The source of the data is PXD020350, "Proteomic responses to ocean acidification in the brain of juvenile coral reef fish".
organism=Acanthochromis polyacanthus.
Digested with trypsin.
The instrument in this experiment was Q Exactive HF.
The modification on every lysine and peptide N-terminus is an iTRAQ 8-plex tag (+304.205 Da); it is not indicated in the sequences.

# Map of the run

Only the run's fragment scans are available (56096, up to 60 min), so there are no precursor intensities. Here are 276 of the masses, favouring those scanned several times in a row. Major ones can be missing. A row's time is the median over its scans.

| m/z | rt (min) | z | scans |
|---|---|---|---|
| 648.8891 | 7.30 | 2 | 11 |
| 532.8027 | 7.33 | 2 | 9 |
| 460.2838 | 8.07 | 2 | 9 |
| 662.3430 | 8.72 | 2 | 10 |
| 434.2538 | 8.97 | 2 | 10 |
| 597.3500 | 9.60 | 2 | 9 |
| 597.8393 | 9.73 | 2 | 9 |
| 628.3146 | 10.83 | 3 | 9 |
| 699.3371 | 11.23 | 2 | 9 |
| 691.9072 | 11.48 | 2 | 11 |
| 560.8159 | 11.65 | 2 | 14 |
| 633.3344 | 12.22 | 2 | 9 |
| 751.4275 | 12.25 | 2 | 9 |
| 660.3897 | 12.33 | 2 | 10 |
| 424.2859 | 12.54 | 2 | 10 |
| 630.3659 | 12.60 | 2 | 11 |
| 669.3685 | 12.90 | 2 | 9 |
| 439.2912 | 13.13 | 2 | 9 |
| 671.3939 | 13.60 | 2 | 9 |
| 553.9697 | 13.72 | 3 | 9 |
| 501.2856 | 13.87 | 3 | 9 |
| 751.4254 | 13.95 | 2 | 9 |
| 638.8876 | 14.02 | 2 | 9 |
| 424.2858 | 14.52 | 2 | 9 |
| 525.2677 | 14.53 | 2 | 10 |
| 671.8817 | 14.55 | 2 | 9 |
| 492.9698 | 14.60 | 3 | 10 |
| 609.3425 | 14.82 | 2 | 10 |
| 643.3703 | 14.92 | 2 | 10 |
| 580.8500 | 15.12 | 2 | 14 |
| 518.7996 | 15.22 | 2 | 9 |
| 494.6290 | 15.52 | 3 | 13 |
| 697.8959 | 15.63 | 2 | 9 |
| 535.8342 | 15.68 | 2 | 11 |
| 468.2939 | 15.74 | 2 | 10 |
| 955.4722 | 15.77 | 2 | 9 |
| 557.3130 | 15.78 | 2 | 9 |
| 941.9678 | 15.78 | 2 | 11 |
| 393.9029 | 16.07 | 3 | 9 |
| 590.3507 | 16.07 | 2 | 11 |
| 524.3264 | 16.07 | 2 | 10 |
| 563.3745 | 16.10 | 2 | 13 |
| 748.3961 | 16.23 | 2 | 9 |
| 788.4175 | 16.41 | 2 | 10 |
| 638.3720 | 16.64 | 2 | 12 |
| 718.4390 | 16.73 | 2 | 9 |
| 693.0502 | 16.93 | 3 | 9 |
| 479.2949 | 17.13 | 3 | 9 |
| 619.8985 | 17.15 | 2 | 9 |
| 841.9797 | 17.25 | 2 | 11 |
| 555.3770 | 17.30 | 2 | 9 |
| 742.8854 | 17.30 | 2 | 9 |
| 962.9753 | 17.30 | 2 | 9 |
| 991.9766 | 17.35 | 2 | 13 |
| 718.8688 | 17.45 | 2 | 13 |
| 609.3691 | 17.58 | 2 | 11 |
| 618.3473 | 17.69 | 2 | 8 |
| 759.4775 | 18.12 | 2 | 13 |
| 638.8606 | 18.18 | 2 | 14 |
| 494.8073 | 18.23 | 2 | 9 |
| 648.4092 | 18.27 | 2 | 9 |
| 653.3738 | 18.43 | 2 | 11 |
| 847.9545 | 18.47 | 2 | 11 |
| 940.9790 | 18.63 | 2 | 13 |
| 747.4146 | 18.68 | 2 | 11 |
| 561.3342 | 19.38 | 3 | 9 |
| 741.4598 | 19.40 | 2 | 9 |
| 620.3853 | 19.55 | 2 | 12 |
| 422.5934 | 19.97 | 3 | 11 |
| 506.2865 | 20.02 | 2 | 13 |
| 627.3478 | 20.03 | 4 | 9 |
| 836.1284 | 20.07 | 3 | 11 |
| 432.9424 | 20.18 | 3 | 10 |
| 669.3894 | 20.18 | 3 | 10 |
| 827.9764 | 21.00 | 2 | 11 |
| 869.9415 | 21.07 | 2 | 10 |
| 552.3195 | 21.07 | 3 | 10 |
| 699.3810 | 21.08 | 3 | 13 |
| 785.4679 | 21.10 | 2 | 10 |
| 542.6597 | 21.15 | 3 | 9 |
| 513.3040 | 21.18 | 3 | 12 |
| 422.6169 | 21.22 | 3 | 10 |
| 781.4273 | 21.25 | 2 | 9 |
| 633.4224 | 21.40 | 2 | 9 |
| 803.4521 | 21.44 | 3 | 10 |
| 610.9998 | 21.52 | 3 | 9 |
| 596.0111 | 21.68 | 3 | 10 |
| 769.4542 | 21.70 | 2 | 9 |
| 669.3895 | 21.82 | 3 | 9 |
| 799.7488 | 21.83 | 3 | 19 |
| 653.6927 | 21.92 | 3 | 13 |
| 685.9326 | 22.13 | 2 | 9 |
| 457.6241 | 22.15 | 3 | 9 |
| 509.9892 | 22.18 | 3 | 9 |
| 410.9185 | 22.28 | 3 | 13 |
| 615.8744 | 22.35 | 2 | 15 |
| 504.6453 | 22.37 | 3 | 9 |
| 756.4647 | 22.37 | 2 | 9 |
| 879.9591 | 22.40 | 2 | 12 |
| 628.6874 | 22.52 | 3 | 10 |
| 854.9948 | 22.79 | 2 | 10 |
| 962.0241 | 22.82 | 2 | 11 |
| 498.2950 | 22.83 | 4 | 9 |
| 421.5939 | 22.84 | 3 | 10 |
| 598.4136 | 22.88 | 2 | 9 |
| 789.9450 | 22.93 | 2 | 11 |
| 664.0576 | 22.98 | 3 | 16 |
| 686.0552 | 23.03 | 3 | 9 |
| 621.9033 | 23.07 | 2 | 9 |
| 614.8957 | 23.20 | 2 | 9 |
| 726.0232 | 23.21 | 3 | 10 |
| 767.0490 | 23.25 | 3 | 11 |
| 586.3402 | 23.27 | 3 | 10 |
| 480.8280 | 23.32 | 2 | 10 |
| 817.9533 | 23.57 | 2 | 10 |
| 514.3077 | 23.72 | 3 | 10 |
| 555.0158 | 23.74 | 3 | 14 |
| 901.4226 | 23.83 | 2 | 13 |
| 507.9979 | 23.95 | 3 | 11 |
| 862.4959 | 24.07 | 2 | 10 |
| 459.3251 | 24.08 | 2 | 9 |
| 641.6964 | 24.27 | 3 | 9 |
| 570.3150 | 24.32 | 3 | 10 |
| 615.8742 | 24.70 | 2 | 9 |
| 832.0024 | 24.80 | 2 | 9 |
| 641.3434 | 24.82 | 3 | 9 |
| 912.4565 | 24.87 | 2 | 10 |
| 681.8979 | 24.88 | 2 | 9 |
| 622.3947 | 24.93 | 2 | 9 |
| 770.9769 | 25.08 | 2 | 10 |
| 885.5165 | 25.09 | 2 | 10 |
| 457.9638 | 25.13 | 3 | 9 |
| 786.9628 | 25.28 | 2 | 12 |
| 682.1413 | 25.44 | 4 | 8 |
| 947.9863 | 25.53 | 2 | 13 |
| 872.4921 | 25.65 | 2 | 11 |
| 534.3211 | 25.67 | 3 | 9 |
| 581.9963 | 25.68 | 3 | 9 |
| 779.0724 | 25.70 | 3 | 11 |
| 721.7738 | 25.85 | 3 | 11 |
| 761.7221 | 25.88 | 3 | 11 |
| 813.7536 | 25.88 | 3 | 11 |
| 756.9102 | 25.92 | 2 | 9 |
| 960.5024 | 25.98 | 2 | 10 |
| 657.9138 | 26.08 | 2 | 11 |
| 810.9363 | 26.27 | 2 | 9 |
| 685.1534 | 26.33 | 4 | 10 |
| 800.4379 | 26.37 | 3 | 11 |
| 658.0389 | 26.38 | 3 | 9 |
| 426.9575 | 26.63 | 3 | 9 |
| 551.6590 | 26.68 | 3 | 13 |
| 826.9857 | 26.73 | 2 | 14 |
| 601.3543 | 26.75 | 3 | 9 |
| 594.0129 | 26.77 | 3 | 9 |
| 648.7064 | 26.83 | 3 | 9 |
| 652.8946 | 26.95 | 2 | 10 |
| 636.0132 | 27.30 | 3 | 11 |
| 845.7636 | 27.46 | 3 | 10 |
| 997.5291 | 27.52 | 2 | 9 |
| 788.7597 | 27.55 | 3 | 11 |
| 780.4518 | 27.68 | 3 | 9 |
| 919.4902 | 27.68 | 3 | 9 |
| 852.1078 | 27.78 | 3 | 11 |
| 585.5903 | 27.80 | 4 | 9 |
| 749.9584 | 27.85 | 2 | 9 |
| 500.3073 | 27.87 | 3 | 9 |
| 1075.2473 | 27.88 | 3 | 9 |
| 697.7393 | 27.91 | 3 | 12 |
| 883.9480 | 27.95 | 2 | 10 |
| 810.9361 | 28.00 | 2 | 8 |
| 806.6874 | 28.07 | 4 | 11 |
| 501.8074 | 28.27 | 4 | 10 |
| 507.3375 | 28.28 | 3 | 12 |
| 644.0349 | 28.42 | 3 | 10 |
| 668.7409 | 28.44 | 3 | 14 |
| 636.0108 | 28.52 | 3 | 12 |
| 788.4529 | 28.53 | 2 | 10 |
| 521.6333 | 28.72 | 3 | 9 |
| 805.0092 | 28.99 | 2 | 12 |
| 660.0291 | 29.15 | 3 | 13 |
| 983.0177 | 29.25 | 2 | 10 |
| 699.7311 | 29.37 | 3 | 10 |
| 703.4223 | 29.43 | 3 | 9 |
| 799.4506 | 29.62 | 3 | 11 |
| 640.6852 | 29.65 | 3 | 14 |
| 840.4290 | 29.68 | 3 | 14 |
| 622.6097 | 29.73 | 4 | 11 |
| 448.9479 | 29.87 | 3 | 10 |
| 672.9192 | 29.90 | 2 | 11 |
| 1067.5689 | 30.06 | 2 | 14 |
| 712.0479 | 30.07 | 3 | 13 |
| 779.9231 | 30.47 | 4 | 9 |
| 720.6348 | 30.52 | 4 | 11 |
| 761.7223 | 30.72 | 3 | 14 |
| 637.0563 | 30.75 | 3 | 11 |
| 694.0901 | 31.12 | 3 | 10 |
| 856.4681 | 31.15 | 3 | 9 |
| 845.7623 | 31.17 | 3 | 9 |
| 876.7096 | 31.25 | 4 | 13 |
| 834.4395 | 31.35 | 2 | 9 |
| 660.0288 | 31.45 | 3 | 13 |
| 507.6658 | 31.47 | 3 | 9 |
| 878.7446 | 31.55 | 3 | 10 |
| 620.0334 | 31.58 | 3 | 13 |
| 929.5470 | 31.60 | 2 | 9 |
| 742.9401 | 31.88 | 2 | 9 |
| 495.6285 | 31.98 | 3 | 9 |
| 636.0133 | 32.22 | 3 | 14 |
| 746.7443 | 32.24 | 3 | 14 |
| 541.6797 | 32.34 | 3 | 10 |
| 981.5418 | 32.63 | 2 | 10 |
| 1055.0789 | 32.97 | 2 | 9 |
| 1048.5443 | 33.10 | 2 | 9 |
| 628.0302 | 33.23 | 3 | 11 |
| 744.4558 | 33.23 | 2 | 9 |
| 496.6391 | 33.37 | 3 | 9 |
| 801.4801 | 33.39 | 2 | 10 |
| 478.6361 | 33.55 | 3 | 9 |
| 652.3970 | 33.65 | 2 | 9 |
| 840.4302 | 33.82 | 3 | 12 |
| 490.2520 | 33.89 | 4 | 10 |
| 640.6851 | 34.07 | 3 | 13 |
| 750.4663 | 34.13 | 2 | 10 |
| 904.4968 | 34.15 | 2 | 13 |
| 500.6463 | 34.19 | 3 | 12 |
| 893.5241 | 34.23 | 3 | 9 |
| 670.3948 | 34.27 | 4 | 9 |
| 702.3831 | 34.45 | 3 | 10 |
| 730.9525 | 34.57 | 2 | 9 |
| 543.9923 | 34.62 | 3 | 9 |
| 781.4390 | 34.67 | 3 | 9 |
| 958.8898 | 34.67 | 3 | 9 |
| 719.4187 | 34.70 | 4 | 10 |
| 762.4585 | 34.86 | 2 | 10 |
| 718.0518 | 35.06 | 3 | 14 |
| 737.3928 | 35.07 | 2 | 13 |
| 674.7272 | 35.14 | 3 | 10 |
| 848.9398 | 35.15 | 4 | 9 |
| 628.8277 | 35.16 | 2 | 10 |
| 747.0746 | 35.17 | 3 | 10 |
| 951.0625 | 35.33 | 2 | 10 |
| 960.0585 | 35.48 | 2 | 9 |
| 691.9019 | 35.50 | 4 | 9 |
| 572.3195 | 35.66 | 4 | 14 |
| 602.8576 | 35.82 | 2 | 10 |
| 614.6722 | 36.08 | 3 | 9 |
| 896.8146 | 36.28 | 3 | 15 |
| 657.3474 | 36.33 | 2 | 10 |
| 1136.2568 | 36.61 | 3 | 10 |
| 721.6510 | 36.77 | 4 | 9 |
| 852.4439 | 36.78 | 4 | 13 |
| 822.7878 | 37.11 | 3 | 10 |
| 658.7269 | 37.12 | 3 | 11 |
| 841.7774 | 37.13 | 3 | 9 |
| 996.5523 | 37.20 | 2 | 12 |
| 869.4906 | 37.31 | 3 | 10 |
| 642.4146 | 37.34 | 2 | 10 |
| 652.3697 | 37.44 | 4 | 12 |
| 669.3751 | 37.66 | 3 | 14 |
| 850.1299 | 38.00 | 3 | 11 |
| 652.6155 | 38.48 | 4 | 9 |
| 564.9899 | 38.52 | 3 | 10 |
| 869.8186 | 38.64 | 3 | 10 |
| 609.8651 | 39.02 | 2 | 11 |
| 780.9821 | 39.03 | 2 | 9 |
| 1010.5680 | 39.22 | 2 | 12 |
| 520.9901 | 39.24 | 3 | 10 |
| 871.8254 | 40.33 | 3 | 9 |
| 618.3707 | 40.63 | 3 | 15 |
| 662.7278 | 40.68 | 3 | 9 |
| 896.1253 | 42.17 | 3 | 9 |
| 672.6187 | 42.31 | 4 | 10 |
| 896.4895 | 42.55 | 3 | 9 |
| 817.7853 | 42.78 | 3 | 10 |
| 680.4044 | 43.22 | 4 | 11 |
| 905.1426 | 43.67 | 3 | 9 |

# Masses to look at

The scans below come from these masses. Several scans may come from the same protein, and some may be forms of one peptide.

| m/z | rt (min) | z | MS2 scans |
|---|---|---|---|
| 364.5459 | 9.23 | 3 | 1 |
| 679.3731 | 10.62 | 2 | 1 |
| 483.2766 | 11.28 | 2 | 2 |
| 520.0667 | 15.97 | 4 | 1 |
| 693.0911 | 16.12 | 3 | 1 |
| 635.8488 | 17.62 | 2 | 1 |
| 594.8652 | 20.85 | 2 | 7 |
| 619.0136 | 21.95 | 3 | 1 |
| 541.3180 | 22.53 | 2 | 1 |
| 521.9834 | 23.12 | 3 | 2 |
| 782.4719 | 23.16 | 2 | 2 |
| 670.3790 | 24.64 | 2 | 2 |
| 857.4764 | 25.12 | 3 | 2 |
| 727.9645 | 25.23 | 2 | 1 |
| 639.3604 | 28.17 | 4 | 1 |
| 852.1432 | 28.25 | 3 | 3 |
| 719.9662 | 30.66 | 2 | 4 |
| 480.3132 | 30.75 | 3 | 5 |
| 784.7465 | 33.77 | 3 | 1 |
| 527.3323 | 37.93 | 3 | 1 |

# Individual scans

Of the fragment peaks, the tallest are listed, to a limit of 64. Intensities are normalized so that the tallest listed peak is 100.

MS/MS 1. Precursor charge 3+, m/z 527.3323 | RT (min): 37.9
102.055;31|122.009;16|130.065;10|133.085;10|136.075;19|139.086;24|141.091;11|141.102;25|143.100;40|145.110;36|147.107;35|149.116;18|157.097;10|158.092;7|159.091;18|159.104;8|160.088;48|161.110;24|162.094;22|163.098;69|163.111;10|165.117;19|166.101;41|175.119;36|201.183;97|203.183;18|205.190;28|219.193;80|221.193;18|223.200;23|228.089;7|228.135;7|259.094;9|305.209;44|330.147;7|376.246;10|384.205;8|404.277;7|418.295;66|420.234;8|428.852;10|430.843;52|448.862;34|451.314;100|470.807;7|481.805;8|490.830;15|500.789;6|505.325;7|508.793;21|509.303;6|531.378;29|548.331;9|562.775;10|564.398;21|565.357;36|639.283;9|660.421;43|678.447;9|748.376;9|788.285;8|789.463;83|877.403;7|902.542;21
Sequences that fit:
  LLEELLNK	confident
Source protein: Exocyst complex component 2 (A0A3Q1ESG7)
Ion assignments: 102.055 = immonium E, 305.209 = whole tag, 418.295 = b(1), 451.314 = y(1), 531.378 = b(2), 548.331 = y(2)-NH3, 565.357 = y(2), 660.421 = b(3), 678.447 = y(3), 789.463 = b(4), 902.542 = b(5)

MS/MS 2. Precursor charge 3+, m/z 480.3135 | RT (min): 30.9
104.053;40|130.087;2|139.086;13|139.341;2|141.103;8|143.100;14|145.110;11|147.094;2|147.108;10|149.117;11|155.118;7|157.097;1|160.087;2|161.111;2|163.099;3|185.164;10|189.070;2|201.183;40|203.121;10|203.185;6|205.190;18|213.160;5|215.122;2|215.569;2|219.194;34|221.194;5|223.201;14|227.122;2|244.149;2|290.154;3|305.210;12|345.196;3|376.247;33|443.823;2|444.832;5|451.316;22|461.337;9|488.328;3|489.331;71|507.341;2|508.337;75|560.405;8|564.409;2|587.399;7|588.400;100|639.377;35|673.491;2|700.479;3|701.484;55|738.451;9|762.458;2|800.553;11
Sequences that fit:
  VALLVMGK	confident
Source protein: Hexose-6-phosphate dehydrogenase (glucose 1-dehydrogenase) (A0A3Q1GPT1)
Ion assignments: 104.053 = immonium M, 185.164 = internal LV-CO, 189.070 = internal MG, 213.160 = internal LV, 305.210 = whole tag, 451.316 = y(1), 508.337 = y(2), 560.405 = a(3), 588.400 = b(3), 639.377 = y(3), 673.491 = a(4), 701.484 = b(4), 738.451 = y(4), 800.553 = b(5)

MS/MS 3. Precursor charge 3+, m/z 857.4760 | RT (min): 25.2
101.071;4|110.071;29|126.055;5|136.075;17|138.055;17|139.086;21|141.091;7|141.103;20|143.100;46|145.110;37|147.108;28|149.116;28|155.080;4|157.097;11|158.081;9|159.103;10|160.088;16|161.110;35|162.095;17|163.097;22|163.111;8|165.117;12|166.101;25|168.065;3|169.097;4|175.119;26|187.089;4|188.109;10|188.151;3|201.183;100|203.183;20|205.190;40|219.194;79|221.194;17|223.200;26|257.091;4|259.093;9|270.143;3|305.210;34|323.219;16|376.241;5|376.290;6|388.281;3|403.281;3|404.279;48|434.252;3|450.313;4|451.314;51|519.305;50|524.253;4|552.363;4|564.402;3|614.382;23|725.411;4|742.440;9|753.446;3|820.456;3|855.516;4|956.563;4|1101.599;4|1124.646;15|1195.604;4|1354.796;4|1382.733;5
Sequences that fit:
  VN[Deamidated]GRPLEM[Oxidation]VEPATLQYK	likely
Source protein: Small ribosomal subunit protein uS9 (A0A3Q1GLF7), if the peptide is right
Ion assignments: 101.071 = immonium Q, 136.075 = immonium Y, 270.143 = internal PAT, 305.210 = whole tag, 404.279 = b(1), 451.314 = y(1), 519.305 = b(2), 614.382 = y(2), 725.411 = y(3)-NH3, 742.440 = y(3), 855.516 = y(4), 956.563 = y(5), 1124.646 = y(7)

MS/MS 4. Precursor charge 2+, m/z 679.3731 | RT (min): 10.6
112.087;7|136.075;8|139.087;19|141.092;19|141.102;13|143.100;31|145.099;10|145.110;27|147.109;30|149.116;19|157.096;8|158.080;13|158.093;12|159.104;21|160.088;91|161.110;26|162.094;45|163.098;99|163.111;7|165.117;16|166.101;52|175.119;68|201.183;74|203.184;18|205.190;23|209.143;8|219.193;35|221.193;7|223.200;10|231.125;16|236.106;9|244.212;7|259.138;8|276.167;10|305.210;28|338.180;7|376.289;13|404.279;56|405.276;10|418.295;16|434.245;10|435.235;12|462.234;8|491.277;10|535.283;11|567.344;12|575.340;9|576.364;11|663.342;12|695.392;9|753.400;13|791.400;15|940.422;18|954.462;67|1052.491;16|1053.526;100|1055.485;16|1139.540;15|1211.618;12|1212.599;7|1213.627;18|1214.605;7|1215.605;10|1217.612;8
Sequences that fit:
  VYQQTSATR	confident
Source protein: Myeloid leukemia factor 2 (A0A3Q1FXT0)
Ion assignments: 112.087 = immonium R-NH3, 136.075 = immonium Y, 158.093 = y(1)-NH3, 175.119 = y(1), 259.138 = y(2)-NH3, 276.167 = y(2), 305.210 = whole tag, 376.289 = a(1), 404.279 = b(1), 535.283 = y(5), 567.344 = b(2), 663.342 = y(6), 791.400 = y(7), 954.462 = y(8)

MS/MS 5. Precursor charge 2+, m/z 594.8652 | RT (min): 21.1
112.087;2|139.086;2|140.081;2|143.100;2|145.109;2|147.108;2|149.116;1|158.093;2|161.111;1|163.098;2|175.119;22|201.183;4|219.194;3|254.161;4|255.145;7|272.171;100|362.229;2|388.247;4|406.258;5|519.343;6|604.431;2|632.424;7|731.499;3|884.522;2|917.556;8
Sequences that fit:
  TLLVADPR	confident
Source protein: Small ribosomal subunit protein uS9 (A0A3Q1GLF7)
Ion assignments: 112.087 = immonium R-NH3, 158.093 = y(1)-NH3, 175.119 = y(1), 254.161 = y(2)-H2O, 255.145 = y(2)-NH3, 272.171 = y(2), 406.258 = b(1), 519.343 = b(2), 604.431 = a(3), 632.424 = b(3), 731.499 = b(4), 917.556 = b(6)

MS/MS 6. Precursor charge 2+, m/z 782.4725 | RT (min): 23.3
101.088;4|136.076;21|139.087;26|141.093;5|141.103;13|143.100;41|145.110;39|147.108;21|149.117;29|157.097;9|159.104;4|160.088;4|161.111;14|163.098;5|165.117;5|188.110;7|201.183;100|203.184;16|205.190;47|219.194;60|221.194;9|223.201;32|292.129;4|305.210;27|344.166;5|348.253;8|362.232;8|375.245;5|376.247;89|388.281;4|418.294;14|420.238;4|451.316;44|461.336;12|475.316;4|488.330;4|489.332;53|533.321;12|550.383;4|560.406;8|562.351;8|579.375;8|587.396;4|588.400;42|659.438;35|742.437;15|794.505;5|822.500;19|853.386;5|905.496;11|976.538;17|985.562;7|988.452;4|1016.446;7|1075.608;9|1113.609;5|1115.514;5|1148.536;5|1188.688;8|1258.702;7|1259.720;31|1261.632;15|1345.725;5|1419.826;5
Sequences that fit:
  ALVAYYQK	confident
Source protein: Small ribosomal subunit protein uS9 (A0A3Q1GLF7)
Ion assignments: 136.076 = immonium Y, 305.210 = whole tag, 348.253 = a(1), 376.247 = b(1), 451.316 = y(1), 461.336 = a(2), 489.332 = b(2), 560.406 = a(3), 562.351 = y(2)-NH3, 579.375 = y(2), 588.400 = b(3), 659.438 = b(4), 742.437 = y(3), 794.505 = a(5), 822.500 = b(5), 905.496 = y(4), 976.538 = y(5), 985.562 = b(6), 1075.608 = y(6), 1188.688 = y(7)

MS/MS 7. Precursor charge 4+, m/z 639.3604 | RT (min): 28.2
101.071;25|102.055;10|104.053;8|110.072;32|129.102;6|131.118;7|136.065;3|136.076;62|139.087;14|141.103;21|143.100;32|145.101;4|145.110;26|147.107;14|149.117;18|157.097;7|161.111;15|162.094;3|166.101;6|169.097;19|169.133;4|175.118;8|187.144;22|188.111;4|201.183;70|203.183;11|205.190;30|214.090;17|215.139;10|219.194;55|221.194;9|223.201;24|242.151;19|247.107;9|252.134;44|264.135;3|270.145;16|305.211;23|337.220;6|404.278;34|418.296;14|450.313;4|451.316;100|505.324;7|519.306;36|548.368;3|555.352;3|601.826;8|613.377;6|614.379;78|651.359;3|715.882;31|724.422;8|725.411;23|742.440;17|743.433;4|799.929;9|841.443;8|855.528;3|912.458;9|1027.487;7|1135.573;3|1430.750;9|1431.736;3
Sequences that fit:
  VN[Deamidated]GRPLEMVEPATLQYK	confident
Source protein: Small ribosomal subunit protein uS9 (A0A3Q1GLF7)
Ion assignments: 101.071 = immonium Q, 102.055 = immonium E, 104.053 = immonium M, 136.076 = immonium Y, 252.134 = internal PAT-H2O, 270.145 = internal PAT, 305.211 = whole tag, 404.278 = b(1), 451.316 = y(1), 519.306 = b(2), 601.826 = b(8)++, 614.379 = y(2), 651.359 = b(9)++, 715.882 = b(10)++, 724.422 = y(3)-H2O, 725.411 = y(3)-NH3, 742.440 = y(3), 799.929 = b(12)++, 841.443 = b(13)-H2O++, 855.528 = y(4), 1430.750 = b(10)

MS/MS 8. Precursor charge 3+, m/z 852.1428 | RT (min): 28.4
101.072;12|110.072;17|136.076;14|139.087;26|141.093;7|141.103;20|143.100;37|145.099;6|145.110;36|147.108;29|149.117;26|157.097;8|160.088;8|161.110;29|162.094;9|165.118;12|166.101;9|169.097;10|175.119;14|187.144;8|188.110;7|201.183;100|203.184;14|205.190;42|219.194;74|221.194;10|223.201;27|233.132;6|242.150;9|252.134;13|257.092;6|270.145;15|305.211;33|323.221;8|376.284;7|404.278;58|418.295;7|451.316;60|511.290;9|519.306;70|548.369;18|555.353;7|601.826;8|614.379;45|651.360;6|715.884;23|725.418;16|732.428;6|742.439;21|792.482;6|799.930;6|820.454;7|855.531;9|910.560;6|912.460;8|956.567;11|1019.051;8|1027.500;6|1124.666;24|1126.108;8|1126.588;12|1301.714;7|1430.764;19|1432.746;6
The same neutral mass as scan 7, at another charge and at about the same time. The peaks in common include scan 7's b(9)++, b(10), b(10)++, b(12)++, y(1), y(2), y(3) and y(4).
Sequences that fit:
  VN[Deamidated]GRPLEMVEPATLQYK	confident
Source protein: Small ribosomal subunit protein uS9 (A0A3Q1GLF7)
Ion assignments: 101.072 = immonium Q, 136.076 = immonium Y, 252.134 = internal PAT-H2O, 270.145 = internal PAT, 305.211 = whole tag, 376.284 = a(1), 404.278 = b(1), 451.316 = y(1), 519.306 = b(2), 601.826 = b(8)++, 614.379 = y(2), 651.360 = b(9)++, 715.884 = b(10)++, 725.418 = y(3)-NH3, 732.428 = b(4), 742.439 = y(3), 799.930 = b(12)++, 855.531 = y(4), 956.567 = y(5), 1124.666 = y(7), 1301.714 = b(9), 1430.764 = b(10)

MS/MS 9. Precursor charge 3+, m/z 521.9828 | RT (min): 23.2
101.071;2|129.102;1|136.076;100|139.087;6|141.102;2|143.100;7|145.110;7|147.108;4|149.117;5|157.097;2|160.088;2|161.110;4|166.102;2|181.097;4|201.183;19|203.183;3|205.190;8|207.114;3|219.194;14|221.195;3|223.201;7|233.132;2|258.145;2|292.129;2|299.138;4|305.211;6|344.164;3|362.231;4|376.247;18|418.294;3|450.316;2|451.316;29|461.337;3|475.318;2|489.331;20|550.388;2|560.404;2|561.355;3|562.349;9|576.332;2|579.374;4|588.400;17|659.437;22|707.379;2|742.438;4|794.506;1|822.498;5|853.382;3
The same neutral mass as scan 6, at another charge and at about the same time. Recurring here: that scan's b(1), b(2), b(3), b(4), b(5), y(1), y(2) and y(3).
Sequences that fit:
  ALVAYYQK	confident
Source protein: Small ribosomal subunit protein uS9 (A0A3Q1GLF7)
Ion assignments: 101.071 = immonium Q, 136.076 = immonium Y, 292.129 = internal YQ, 305.211 = whole tag, 376.247 = b(1), 451.316 = y(1), 461.337 = a(2), 489.331 = b(2), 560.404 = a(3), 562.349 = y(2)-NH3, 579.374 = y(2), 588.400 = b(3), 659.437 = b(4), 742.438 = y(3), 794.506 = a(5), 822.498 = b(5)

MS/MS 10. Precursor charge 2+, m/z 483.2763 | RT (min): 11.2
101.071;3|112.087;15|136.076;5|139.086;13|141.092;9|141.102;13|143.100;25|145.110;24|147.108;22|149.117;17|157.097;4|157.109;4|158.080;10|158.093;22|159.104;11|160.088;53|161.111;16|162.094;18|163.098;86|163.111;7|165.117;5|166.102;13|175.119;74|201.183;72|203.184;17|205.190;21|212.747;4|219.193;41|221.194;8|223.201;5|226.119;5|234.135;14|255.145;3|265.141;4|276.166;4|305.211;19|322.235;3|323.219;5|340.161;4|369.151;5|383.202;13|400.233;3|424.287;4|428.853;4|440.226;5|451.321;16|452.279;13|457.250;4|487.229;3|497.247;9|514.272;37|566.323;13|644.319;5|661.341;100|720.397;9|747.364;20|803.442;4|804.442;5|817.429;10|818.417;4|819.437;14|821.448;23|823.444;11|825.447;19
Sequences that fit:
  FGGPGAR	confident
Source protein: Small ribosomal subunit protein uS9 (A0A3Q1GLF7)
Ion assignments: 112.087 = immonium R-NH3, 157.109 = y(1)-H2O, 158.093 = y(1)-NH3, 175.119 = y(1), 305.211 = whole tag, 383.202 = y(4)-NH3, 400.233 = y(4), 424.287 = a(1), 440.226 = y(5)-NH3, 452.279 = b(1), 457.250 = y(5), 497.247 = y(6)-NH3, 514.272 = y(6), 566.323 = b(3), 720.397 = b(5)

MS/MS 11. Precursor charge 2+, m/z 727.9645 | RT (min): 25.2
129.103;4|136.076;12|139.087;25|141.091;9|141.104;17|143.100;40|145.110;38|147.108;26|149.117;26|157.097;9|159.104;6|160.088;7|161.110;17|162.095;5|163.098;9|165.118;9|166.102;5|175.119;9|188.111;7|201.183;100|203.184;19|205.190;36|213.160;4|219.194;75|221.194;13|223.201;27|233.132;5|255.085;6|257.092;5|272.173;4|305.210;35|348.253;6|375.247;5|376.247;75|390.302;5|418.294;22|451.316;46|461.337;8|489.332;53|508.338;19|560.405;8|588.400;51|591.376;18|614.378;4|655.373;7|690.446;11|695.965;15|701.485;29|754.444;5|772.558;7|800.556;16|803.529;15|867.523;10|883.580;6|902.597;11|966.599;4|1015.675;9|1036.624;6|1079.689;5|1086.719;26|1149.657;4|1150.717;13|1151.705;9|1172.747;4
Compared with scan 2, the neutral mass is about 16.00 Da heavier. Shared peaks include that scan's b(3), b(4), b(5), y(1) and y(2). Moved by the same mass: that scan's y(3) to 655.373, y(4) to 754.444.
Sequences that fit:
  VALLVM[Oxidation]GK	likely
  AVLLVM[Oxidation]GK	unlikely
Two adjacent residues could be the other way round.
Source protein: Hexose-6-phosphate dehydrogenase (glucose 1-dehydrogenase) (A0A3Q1GPT1), if the peptide is right
Ion assignments (top candidate): 305.210 = whole tag, 451.316 = y(1), 508.338 = y(2), 560.405 = a(3), 588.400 = b(3), 591.376 = y(3)-CH4SO, 655.373 = y(3), 690.446 = y(4)-CH4SO, 695.965 = precursor-CH4SO++, 701.485 = b(4), 754.444 = y(4), 772.558 = a(5), 800.556 = b(5), 803.529 = y(5)-CH4SO, 867.523 = y(5)

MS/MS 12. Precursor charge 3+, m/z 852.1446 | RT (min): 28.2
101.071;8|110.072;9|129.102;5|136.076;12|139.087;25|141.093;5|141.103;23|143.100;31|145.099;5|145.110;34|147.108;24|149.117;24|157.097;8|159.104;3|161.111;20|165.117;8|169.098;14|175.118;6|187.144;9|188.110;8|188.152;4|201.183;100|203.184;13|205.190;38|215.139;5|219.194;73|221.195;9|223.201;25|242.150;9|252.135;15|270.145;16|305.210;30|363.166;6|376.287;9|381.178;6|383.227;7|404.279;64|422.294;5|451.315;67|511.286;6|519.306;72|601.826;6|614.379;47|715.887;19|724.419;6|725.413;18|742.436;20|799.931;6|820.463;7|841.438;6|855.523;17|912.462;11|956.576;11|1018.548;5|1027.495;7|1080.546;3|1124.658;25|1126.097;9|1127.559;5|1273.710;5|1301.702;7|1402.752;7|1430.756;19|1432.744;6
Same neutral mass as scan 7, in a different charge state and at about the same time. Shared peaks include scan 7's b(8)++, b(10), b(10)++, b(12)++, y(1), y(2), y(3) and y(4).
Sequences that fit:
  VN[Deamidated]GRPLEMVEPATLQYK	confident
Source protein: Small ribosomal subunit protein uS9 (A0A3Q1GLF7)
Ion assignments: 101.071 = immonium Q, 136.076 = immonium Y, 252.135 = internal PAT-H2O, 270.145 = internal PAT, 305.210 = whole tag, 376.287 = a(1), 383.227 = internal PATL, 404.279 = b(1), 451.315 = y(1), 511.286 = internal PATLQ, 519.306 = b(2), 601.826 = b(8)++, 614.379 = y(2), 715.887 = b(10)++, 725.413 = y(3)-NH3, 742.436 = y(3), 799.931 = b(12)++, 841.438 = b(13)-H2O++, 855.523 = y(4), 956.576 = y(5), 1018.548 = y(15)++, 1124.658 = y(7), 1301.702 = b(9), 1402.752 = a(10), 1430.756 = b(10)

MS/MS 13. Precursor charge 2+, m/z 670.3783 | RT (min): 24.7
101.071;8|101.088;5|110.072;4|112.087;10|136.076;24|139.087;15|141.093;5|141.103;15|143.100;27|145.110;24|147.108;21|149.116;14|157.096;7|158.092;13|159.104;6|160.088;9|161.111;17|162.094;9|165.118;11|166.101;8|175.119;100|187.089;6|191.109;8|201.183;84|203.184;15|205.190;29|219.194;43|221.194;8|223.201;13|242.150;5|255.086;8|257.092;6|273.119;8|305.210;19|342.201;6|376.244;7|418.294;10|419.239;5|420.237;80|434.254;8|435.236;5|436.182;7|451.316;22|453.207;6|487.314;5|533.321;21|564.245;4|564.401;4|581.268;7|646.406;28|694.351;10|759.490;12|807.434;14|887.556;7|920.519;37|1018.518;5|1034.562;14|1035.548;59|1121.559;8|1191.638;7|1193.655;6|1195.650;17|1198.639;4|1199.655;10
Sequences that fit:
  DILIQYDR	confident
Source protein: Small ribosomal subunit protein uS9 (A0A3Q1GLF7)
Ion assignments: 101.071 = immonium Q, 112.087 = immonium R-NH3, 136.076 = immonium Y, 158.092 = y(1)-NH3, 175.119 = y(1), 273.119 = y(2)-NH3, 305.210 = whole tag, 420.237 = b(1), 436.182 = y(3)-NH3, 453.207 = y(3), 533.321 = b(2), 564.245 = y(4)-NH3, 581.268 = y(4), 646.406 = b(3), 694.351 = y(5), 759.490 = b(4), 807.434 = y(6), 887.556 = b(5), 920.519 = y(7)

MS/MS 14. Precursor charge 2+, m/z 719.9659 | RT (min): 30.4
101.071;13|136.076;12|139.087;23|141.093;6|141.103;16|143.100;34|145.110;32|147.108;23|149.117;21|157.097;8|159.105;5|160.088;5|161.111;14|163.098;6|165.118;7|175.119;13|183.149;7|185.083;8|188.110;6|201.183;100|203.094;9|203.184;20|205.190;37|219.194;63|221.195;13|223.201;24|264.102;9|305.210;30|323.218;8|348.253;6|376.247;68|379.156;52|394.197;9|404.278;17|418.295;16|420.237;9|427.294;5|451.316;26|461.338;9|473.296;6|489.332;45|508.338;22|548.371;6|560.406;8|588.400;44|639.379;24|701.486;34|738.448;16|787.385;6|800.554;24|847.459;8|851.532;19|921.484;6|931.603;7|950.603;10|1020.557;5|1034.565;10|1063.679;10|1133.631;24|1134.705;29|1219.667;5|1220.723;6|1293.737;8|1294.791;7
Same neutral mass as scan 2, at another charge. Recurring here: that scan's b(3), b(4), b(5), y(1), y(2), y(3) and y(4).
Sequences that fit:
  VALLVMGK	confident
Source protein: Hexose-6-phosphate dehydrogenase (glucose 1-dehydrogenase) (A0A3Q1GPT1)
Ion assignments: 305.210 = whole tag, 404.278 = b(1), 451.316 = y(1), 508.338 = y(2), 560.406 = a(3), 588.400 = b(3), 639.379 = y(3), 701.486 = b(4), 738.448 = y(4), 800.554 = b(5), 851.532 = y(5), 931.603 = b(6)

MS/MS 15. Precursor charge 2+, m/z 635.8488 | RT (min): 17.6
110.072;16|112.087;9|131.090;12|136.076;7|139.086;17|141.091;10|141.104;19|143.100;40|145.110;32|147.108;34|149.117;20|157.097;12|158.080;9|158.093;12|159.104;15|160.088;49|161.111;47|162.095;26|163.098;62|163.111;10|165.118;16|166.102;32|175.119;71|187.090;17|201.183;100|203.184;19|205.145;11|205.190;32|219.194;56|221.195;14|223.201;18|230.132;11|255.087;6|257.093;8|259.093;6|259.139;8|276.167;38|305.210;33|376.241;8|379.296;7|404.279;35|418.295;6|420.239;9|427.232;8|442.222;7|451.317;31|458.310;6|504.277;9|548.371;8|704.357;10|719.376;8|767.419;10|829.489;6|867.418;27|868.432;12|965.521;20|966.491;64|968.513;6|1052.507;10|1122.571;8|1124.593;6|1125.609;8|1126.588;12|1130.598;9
Sequences that fit:
  VYAEVETR	confident
Source protein: Exocyst complex component 2 (A0A3Q1ESG7)
Ion assignments: 112.087 = immonium R-NH3, 136.076 = immonium Y, 158.093 = y(1)-NH3, 175.119 = y(1), 259.139 = y(2)-NH3, 276.167 = y(2), 305.210 = whole tag, 404.279 = b(1), 504.277 = y(4), 704.357 = y(6), 767.419 = b(4), 867.418 = y(7)

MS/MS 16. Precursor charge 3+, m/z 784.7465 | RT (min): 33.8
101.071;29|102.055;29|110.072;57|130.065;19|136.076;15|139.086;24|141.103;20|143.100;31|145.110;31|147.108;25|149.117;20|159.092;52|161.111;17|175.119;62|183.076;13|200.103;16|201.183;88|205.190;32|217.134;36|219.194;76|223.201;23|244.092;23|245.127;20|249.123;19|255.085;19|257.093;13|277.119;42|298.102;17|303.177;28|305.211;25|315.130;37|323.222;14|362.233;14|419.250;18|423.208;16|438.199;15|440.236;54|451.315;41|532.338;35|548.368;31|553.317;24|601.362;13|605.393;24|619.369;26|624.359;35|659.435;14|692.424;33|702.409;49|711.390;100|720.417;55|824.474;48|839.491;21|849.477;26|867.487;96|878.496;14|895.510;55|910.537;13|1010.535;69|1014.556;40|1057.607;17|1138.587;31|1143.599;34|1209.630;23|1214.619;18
Sequences that fit:
  GGLSTFFEAQDALSAIHQR	confident
Source protein: Exocyst complex component 2 (A0A3Q1ESG7)
Ion assignments: 101.071 = immonium Q, 102.055 = immonium E, 110.072 = immonium H, 175.119 = y(1), 200.103 = internal AQ, 244.092 = internal QD, 249.123 = internal TF, 277.119 = internal FE, 303.177 = y(2), 305.211 = whole tag, 315.130 = internal AQD, 362.233 = b(1), 419.250 = b(2), 423.208 = y(3)-NH3, 440.236 = y(3), 532.338 = b(3), 553.317 = y(4), 601.362 = b(4)-H2O, 619.369 = b(4), 624.359 = y(5), 702.409 = b(5)-H2O, 711.390 = y(6), 720.417 = b(5), 824.474 = y(7), 839.491 = a(6), 849.477 = b(6)-H2O, 867.487 = b(6), 895.510 = y(8), 1010.535 = y(9), 1014.556 = b(7), 1138.587 = y(10), 1143.599 = b(8), 1209.630 = y(11)
Apparently also in the isolation window: QLLHNFPPDQLTSSGAPFWSGPK, charge 4, m/z 783.92; its peaks: 451.315 = y(1), 548.368 = y(2), 605.393 = y(3), 659.435 = b(3), 692.424 = y(4), 878.496 = y(5), 910.537 = b(5), 1057.607 = b(6)

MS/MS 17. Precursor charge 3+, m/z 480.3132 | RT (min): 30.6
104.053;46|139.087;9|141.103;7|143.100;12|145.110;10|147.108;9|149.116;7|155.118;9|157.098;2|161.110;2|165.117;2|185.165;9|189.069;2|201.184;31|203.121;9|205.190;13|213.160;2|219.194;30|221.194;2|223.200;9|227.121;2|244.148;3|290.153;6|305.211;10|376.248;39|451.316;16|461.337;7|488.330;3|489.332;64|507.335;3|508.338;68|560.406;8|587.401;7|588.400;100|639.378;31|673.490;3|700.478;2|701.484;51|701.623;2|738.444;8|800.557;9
The same neutral mass as scan 14, in a different charge state and at about the same time. Recurring here: scan 14's b(3), b(4), b(5), y(1), y(2), y(3) and y(4).
Sequences that fit:
  VALLVMGK	probable
Source protein: Hexose-6-phosphate dehydrogenase (glucose 1-dehydrogenase) (A0A3Q1GPT1)
Ion assignments: 104.053 = immonium M, 185.165 = internal LV-CO, 189.069 = internal MG, 213.160 = internal LV, 305.211 = whole tag, 451.316 = y(1), 508.338 = y(2), 560.406 = a(3), 588.400 = b(3), 639.378 = y(3), 673.490 = a(4), 701.484 = b(4), 738.444 = y(4), 800.557 = b(5)

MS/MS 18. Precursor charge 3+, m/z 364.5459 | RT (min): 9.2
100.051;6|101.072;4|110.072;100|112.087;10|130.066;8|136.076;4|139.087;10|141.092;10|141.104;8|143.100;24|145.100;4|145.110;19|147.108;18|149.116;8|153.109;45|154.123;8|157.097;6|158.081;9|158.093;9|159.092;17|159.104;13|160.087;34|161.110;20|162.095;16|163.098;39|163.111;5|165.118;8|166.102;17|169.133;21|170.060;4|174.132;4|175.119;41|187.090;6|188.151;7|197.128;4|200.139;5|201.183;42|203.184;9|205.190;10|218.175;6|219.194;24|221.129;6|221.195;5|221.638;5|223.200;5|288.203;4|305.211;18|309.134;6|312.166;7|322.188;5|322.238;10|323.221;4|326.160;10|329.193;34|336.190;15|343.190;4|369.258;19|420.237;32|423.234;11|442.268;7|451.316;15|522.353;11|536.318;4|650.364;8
Sequences that fit: no reliable match

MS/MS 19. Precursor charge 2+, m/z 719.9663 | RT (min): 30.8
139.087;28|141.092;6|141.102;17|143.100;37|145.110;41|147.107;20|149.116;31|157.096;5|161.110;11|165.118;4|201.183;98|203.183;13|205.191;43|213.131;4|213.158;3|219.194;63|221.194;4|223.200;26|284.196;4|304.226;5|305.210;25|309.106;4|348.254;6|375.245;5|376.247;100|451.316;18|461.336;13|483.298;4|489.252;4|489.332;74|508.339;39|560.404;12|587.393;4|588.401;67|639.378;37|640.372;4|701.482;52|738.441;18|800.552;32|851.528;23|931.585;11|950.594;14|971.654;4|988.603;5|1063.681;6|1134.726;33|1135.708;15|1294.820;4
Sequences that fit:
  AVLLVMGK	possible
  VALLVMGK	unlikely
Two adjacent residues could be the other way round.
Ion assignments (top candidate): 305.210 = whole tag, 348.254 = a(1), 376.247 = b(1), 451.316 = y(1), 508.339 = y(2), 560.404 = a(3), 588.401 = b(3), 639.378 = y(3), 701.482 = b(4), 738.441 = y(4), 800.552 = b(5), 851.528 = y(5), 931.585 = b(6), 988.603 = b(7), 1063.681 = y(7)

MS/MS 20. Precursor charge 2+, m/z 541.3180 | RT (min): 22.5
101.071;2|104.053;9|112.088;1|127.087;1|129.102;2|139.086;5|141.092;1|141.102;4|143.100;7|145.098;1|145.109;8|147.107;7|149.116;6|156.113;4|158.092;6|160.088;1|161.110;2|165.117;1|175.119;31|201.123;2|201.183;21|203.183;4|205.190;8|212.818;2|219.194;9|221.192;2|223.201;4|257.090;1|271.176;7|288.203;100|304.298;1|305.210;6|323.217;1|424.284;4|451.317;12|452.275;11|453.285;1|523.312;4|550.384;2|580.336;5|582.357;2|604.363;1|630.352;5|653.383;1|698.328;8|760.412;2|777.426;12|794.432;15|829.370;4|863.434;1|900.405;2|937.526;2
Sequences that fit:
  FAGVDIR	probable
Source protein: Small ribosomal subunit protein uS9 (A0A3Q1GLF7)
Ion assignments: 112.088 = immonium R-NH3, 158.092 = y(1)-NH3, 175.119 = y(1), 271.176 = y(2)-NH3, 288.203 = y(2), 305.210 = whole tag, 424.284 = a(1), 452.275 = b(1), 523.312 = b(2), 580.336 = b(3), 630.352 = y(6), 794.432 = b(5)

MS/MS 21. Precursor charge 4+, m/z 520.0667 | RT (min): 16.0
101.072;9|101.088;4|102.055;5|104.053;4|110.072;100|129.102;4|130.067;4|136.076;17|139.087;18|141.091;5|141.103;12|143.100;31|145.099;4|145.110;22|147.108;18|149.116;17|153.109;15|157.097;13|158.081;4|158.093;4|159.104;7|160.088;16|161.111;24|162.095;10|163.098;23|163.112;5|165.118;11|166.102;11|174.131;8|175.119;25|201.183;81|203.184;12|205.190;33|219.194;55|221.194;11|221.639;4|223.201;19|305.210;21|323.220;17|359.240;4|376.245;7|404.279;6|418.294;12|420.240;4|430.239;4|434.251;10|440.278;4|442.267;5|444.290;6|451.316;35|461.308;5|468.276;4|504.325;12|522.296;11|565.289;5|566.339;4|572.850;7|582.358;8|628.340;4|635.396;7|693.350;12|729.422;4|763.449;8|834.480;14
Sequences that fit:
  VKGGGHVAQIYAIR	confident
Source protein: Small ribosomal subunit protein uS9 (A0A3Q1GLF7)
Ion assignments: 101.072 = immonium Q, 110.072 = immonium H, 136.076 = immonium Y, 158.093 = y(1)-NH3, 175.119 = y(1), 305.210 = whole tag, 359.240 = y(3), 404.279 = b(1), 504.325 = b(5)++, 522.296 = y(4), 572.850 = b(6)++, 635.396 = y(5), 763.449 = y(6), 834.480 = y(7)

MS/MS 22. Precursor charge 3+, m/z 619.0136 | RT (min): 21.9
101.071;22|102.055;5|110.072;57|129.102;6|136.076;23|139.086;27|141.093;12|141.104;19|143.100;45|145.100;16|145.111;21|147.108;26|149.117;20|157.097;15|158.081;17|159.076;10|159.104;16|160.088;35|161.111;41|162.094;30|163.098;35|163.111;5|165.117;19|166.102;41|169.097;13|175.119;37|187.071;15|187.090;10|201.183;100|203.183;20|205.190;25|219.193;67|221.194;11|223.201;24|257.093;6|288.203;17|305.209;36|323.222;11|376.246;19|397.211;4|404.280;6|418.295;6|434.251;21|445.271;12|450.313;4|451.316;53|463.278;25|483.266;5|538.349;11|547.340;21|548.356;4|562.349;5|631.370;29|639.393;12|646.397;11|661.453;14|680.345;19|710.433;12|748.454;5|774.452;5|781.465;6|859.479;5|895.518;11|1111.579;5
Sequences that fit:
  ASPALDTNAATHLIR	confident
Source protein: Putative pyruvate dehydrogenase phosphatase isoenzyme 2 (A0A3Q1FL97)
Ion assignments: 110.072 = immonium H, 175.119 = y(1), 288.203 = y(2), 305.209 = whole tag, 376.246 = b(1), 445.271 = b(2)-H2O, 463.278 = b(2), 538.349 = y(4), 631.370 = b(4), 639.393 = y(5), 710.433 = y(6), 781.465 = y(7), 859.479 = b(6), 895.518 = y(8), 1111.579 = y(10)

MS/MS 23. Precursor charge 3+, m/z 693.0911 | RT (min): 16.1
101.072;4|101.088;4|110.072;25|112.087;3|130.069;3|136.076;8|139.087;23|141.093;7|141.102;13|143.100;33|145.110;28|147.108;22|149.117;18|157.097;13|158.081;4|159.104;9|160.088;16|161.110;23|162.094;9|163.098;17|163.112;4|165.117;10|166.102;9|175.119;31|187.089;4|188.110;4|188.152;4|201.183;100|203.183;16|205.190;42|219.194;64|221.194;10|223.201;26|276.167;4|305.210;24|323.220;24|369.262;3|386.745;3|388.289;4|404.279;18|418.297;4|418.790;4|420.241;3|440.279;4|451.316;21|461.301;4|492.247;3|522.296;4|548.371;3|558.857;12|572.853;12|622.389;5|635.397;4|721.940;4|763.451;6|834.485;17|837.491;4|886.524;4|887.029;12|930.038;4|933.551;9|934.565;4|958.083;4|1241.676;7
The same neutral mass as scan 21, in a different charge state and at about the same time. Recurring here: scan 21's b(1), b(6)++, y(1), y(4), y(5), y(6) and y(7).
Sequences that fit:
  VKGGGHVAQIYAIR	probable
Source protein: Small ribosomal subunit protein uS9 (A0A3Q1GLF7)
Ion assignments: 101.072 = immonium Q, 110.072 = immonium H, 112.087 = immonium R-NH3, 136.076 = immonium Y, 175.119 = y(1), 305.210 = whole tag, 404.279 = b(1), 418.790 = b(2)++, 522.296 = y(4), 572.853 = b(6)++, 622.389 = b(7)++, 635.397 = y(5), 721.940 = b(9)++, 763.451 = y(6), 834.485 = y(7), 837.491 = y(13)++, 886.524 = b(12)-H2O++, 887.029 = b(12)-NH3++, 933.551 = y(8), 1241.676 = y(12)

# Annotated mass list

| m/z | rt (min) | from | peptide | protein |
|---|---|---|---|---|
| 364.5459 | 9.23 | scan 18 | no label | - |
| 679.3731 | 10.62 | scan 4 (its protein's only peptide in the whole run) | VYQQTSATR | Myeloid leukemia factor 2 (A0A3Q1FXT0) (rests on one peptide) |
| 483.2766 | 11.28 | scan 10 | FGGPGAR | Small ribosomal subunit protein uS9 (A0A3Q1GLF7) |
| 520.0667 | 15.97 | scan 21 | VKGGGHVAQIYAIR | Small ribosomal subunit protein uS9 (A0A3Q1GLF7) |
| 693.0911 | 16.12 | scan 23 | VKGGGHVAQIYAIR | Small ribosomal subunit protein uS9 (A0A3Q1GLF7) |
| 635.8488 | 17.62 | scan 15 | VYAEVETR | Exocyst complex component 2 (A0A3Q1ESG7) |
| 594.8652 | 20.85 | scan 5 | TLLVADPR | Small ribosomal subunit protein uS9 (A0A3Q1GLF7) |
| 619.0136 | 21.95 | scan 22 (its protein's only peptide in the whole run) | ASPALDTNAATHLIR | Putative pyruvate dehydrogenase phosphatase isoenzyme 2 (A0A3Q1FL97) (rests on one peptide) |
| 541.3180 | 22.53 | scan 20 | FAGVDIR | Small ribosomal subunit protein uS9 (A0A3Q1GLF7) |
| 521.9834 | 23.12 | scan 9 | ALVAYYQK | Small ribosomal subunit protein uS9 (A0A3Q1GLF7) |
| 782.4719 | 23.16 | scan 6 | ALVAYYQK | Small ribosomal subunit protein uS9 (A0A3Q1GLF7) |
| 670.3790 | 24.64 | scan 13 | DILIQYDR | Small ribosomal subunit protein uS9 (A0A3Q1GLF7) |
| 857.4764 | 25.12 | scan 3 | VN[Deamidated]GRPLEM[Oxidation]VEPATLQYK (uncertain) | Small ribosomal subunit protein uS9 (A0A3Q1GLF7), if the peptide is right |
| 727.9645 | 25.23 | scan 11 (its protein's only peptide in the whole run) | VALLVM[Oxidation]GK (uncertain) | Hexose-6-phosphate dehydrogenase (glucose 1-dehydrogenase) (A0A3Q1GPT1), if the peptide is right (rests on one peptide) |
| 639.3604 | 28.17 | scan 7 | VN[Deamidated]GRPLEMVEPATLQYK | Small ribosomal subunit protein uS9 (A0A3Q1GLF7) |
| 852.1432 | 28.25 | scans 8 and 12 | VN[Deamidated]GRPLEMVEPATLQYK | Small ribosomal subunit protein uS9 (A0A3Q1GLF7) |
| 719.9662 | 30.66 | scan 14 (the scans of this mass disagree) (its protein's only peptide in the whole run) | VALLVMGK | Hexose-6-phosphate dehydrogenase (glucose 1-dehydrogenase) (A0A3Q1GPT1) (rests on one peptide) |
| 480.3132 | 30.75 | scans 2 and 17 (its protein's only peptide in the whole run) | VALLVMGK | Hexose-6-phosphate dehydrogenase (glucose 1-dehydrogenase) (A0A3Q1GPT1) (rests on one peptide) |
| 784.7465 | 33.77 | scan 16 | GGLSTFFEAQDALSAIHQR | Exocyst complex component 2 (A0A3Q1ESG7) |
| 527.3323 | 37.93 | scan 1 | LLEELLNK | Exocyst complex component 2 (A0A3Q1ESG7) |

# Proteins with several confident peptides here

- Scans 1, 15 and 16: 3 peptides of Exocyst complex component 2 (A0A3Q1ESG7). These scans cover residues 207-225, 324-331 and 889-896 of its 918 residues.
- Scans 5, 6, 7, 8, 9, 10, 12, 13, 20, 21 and 23: 7 peptides of Small ribosomal subunit protein uS9 (A0A3Q1GLF7). These scans cover residues 34-50, 63-69, 72-85, 91-98, 110-125 and 132-138 of its 146 residues. Scan 3 may belong here too.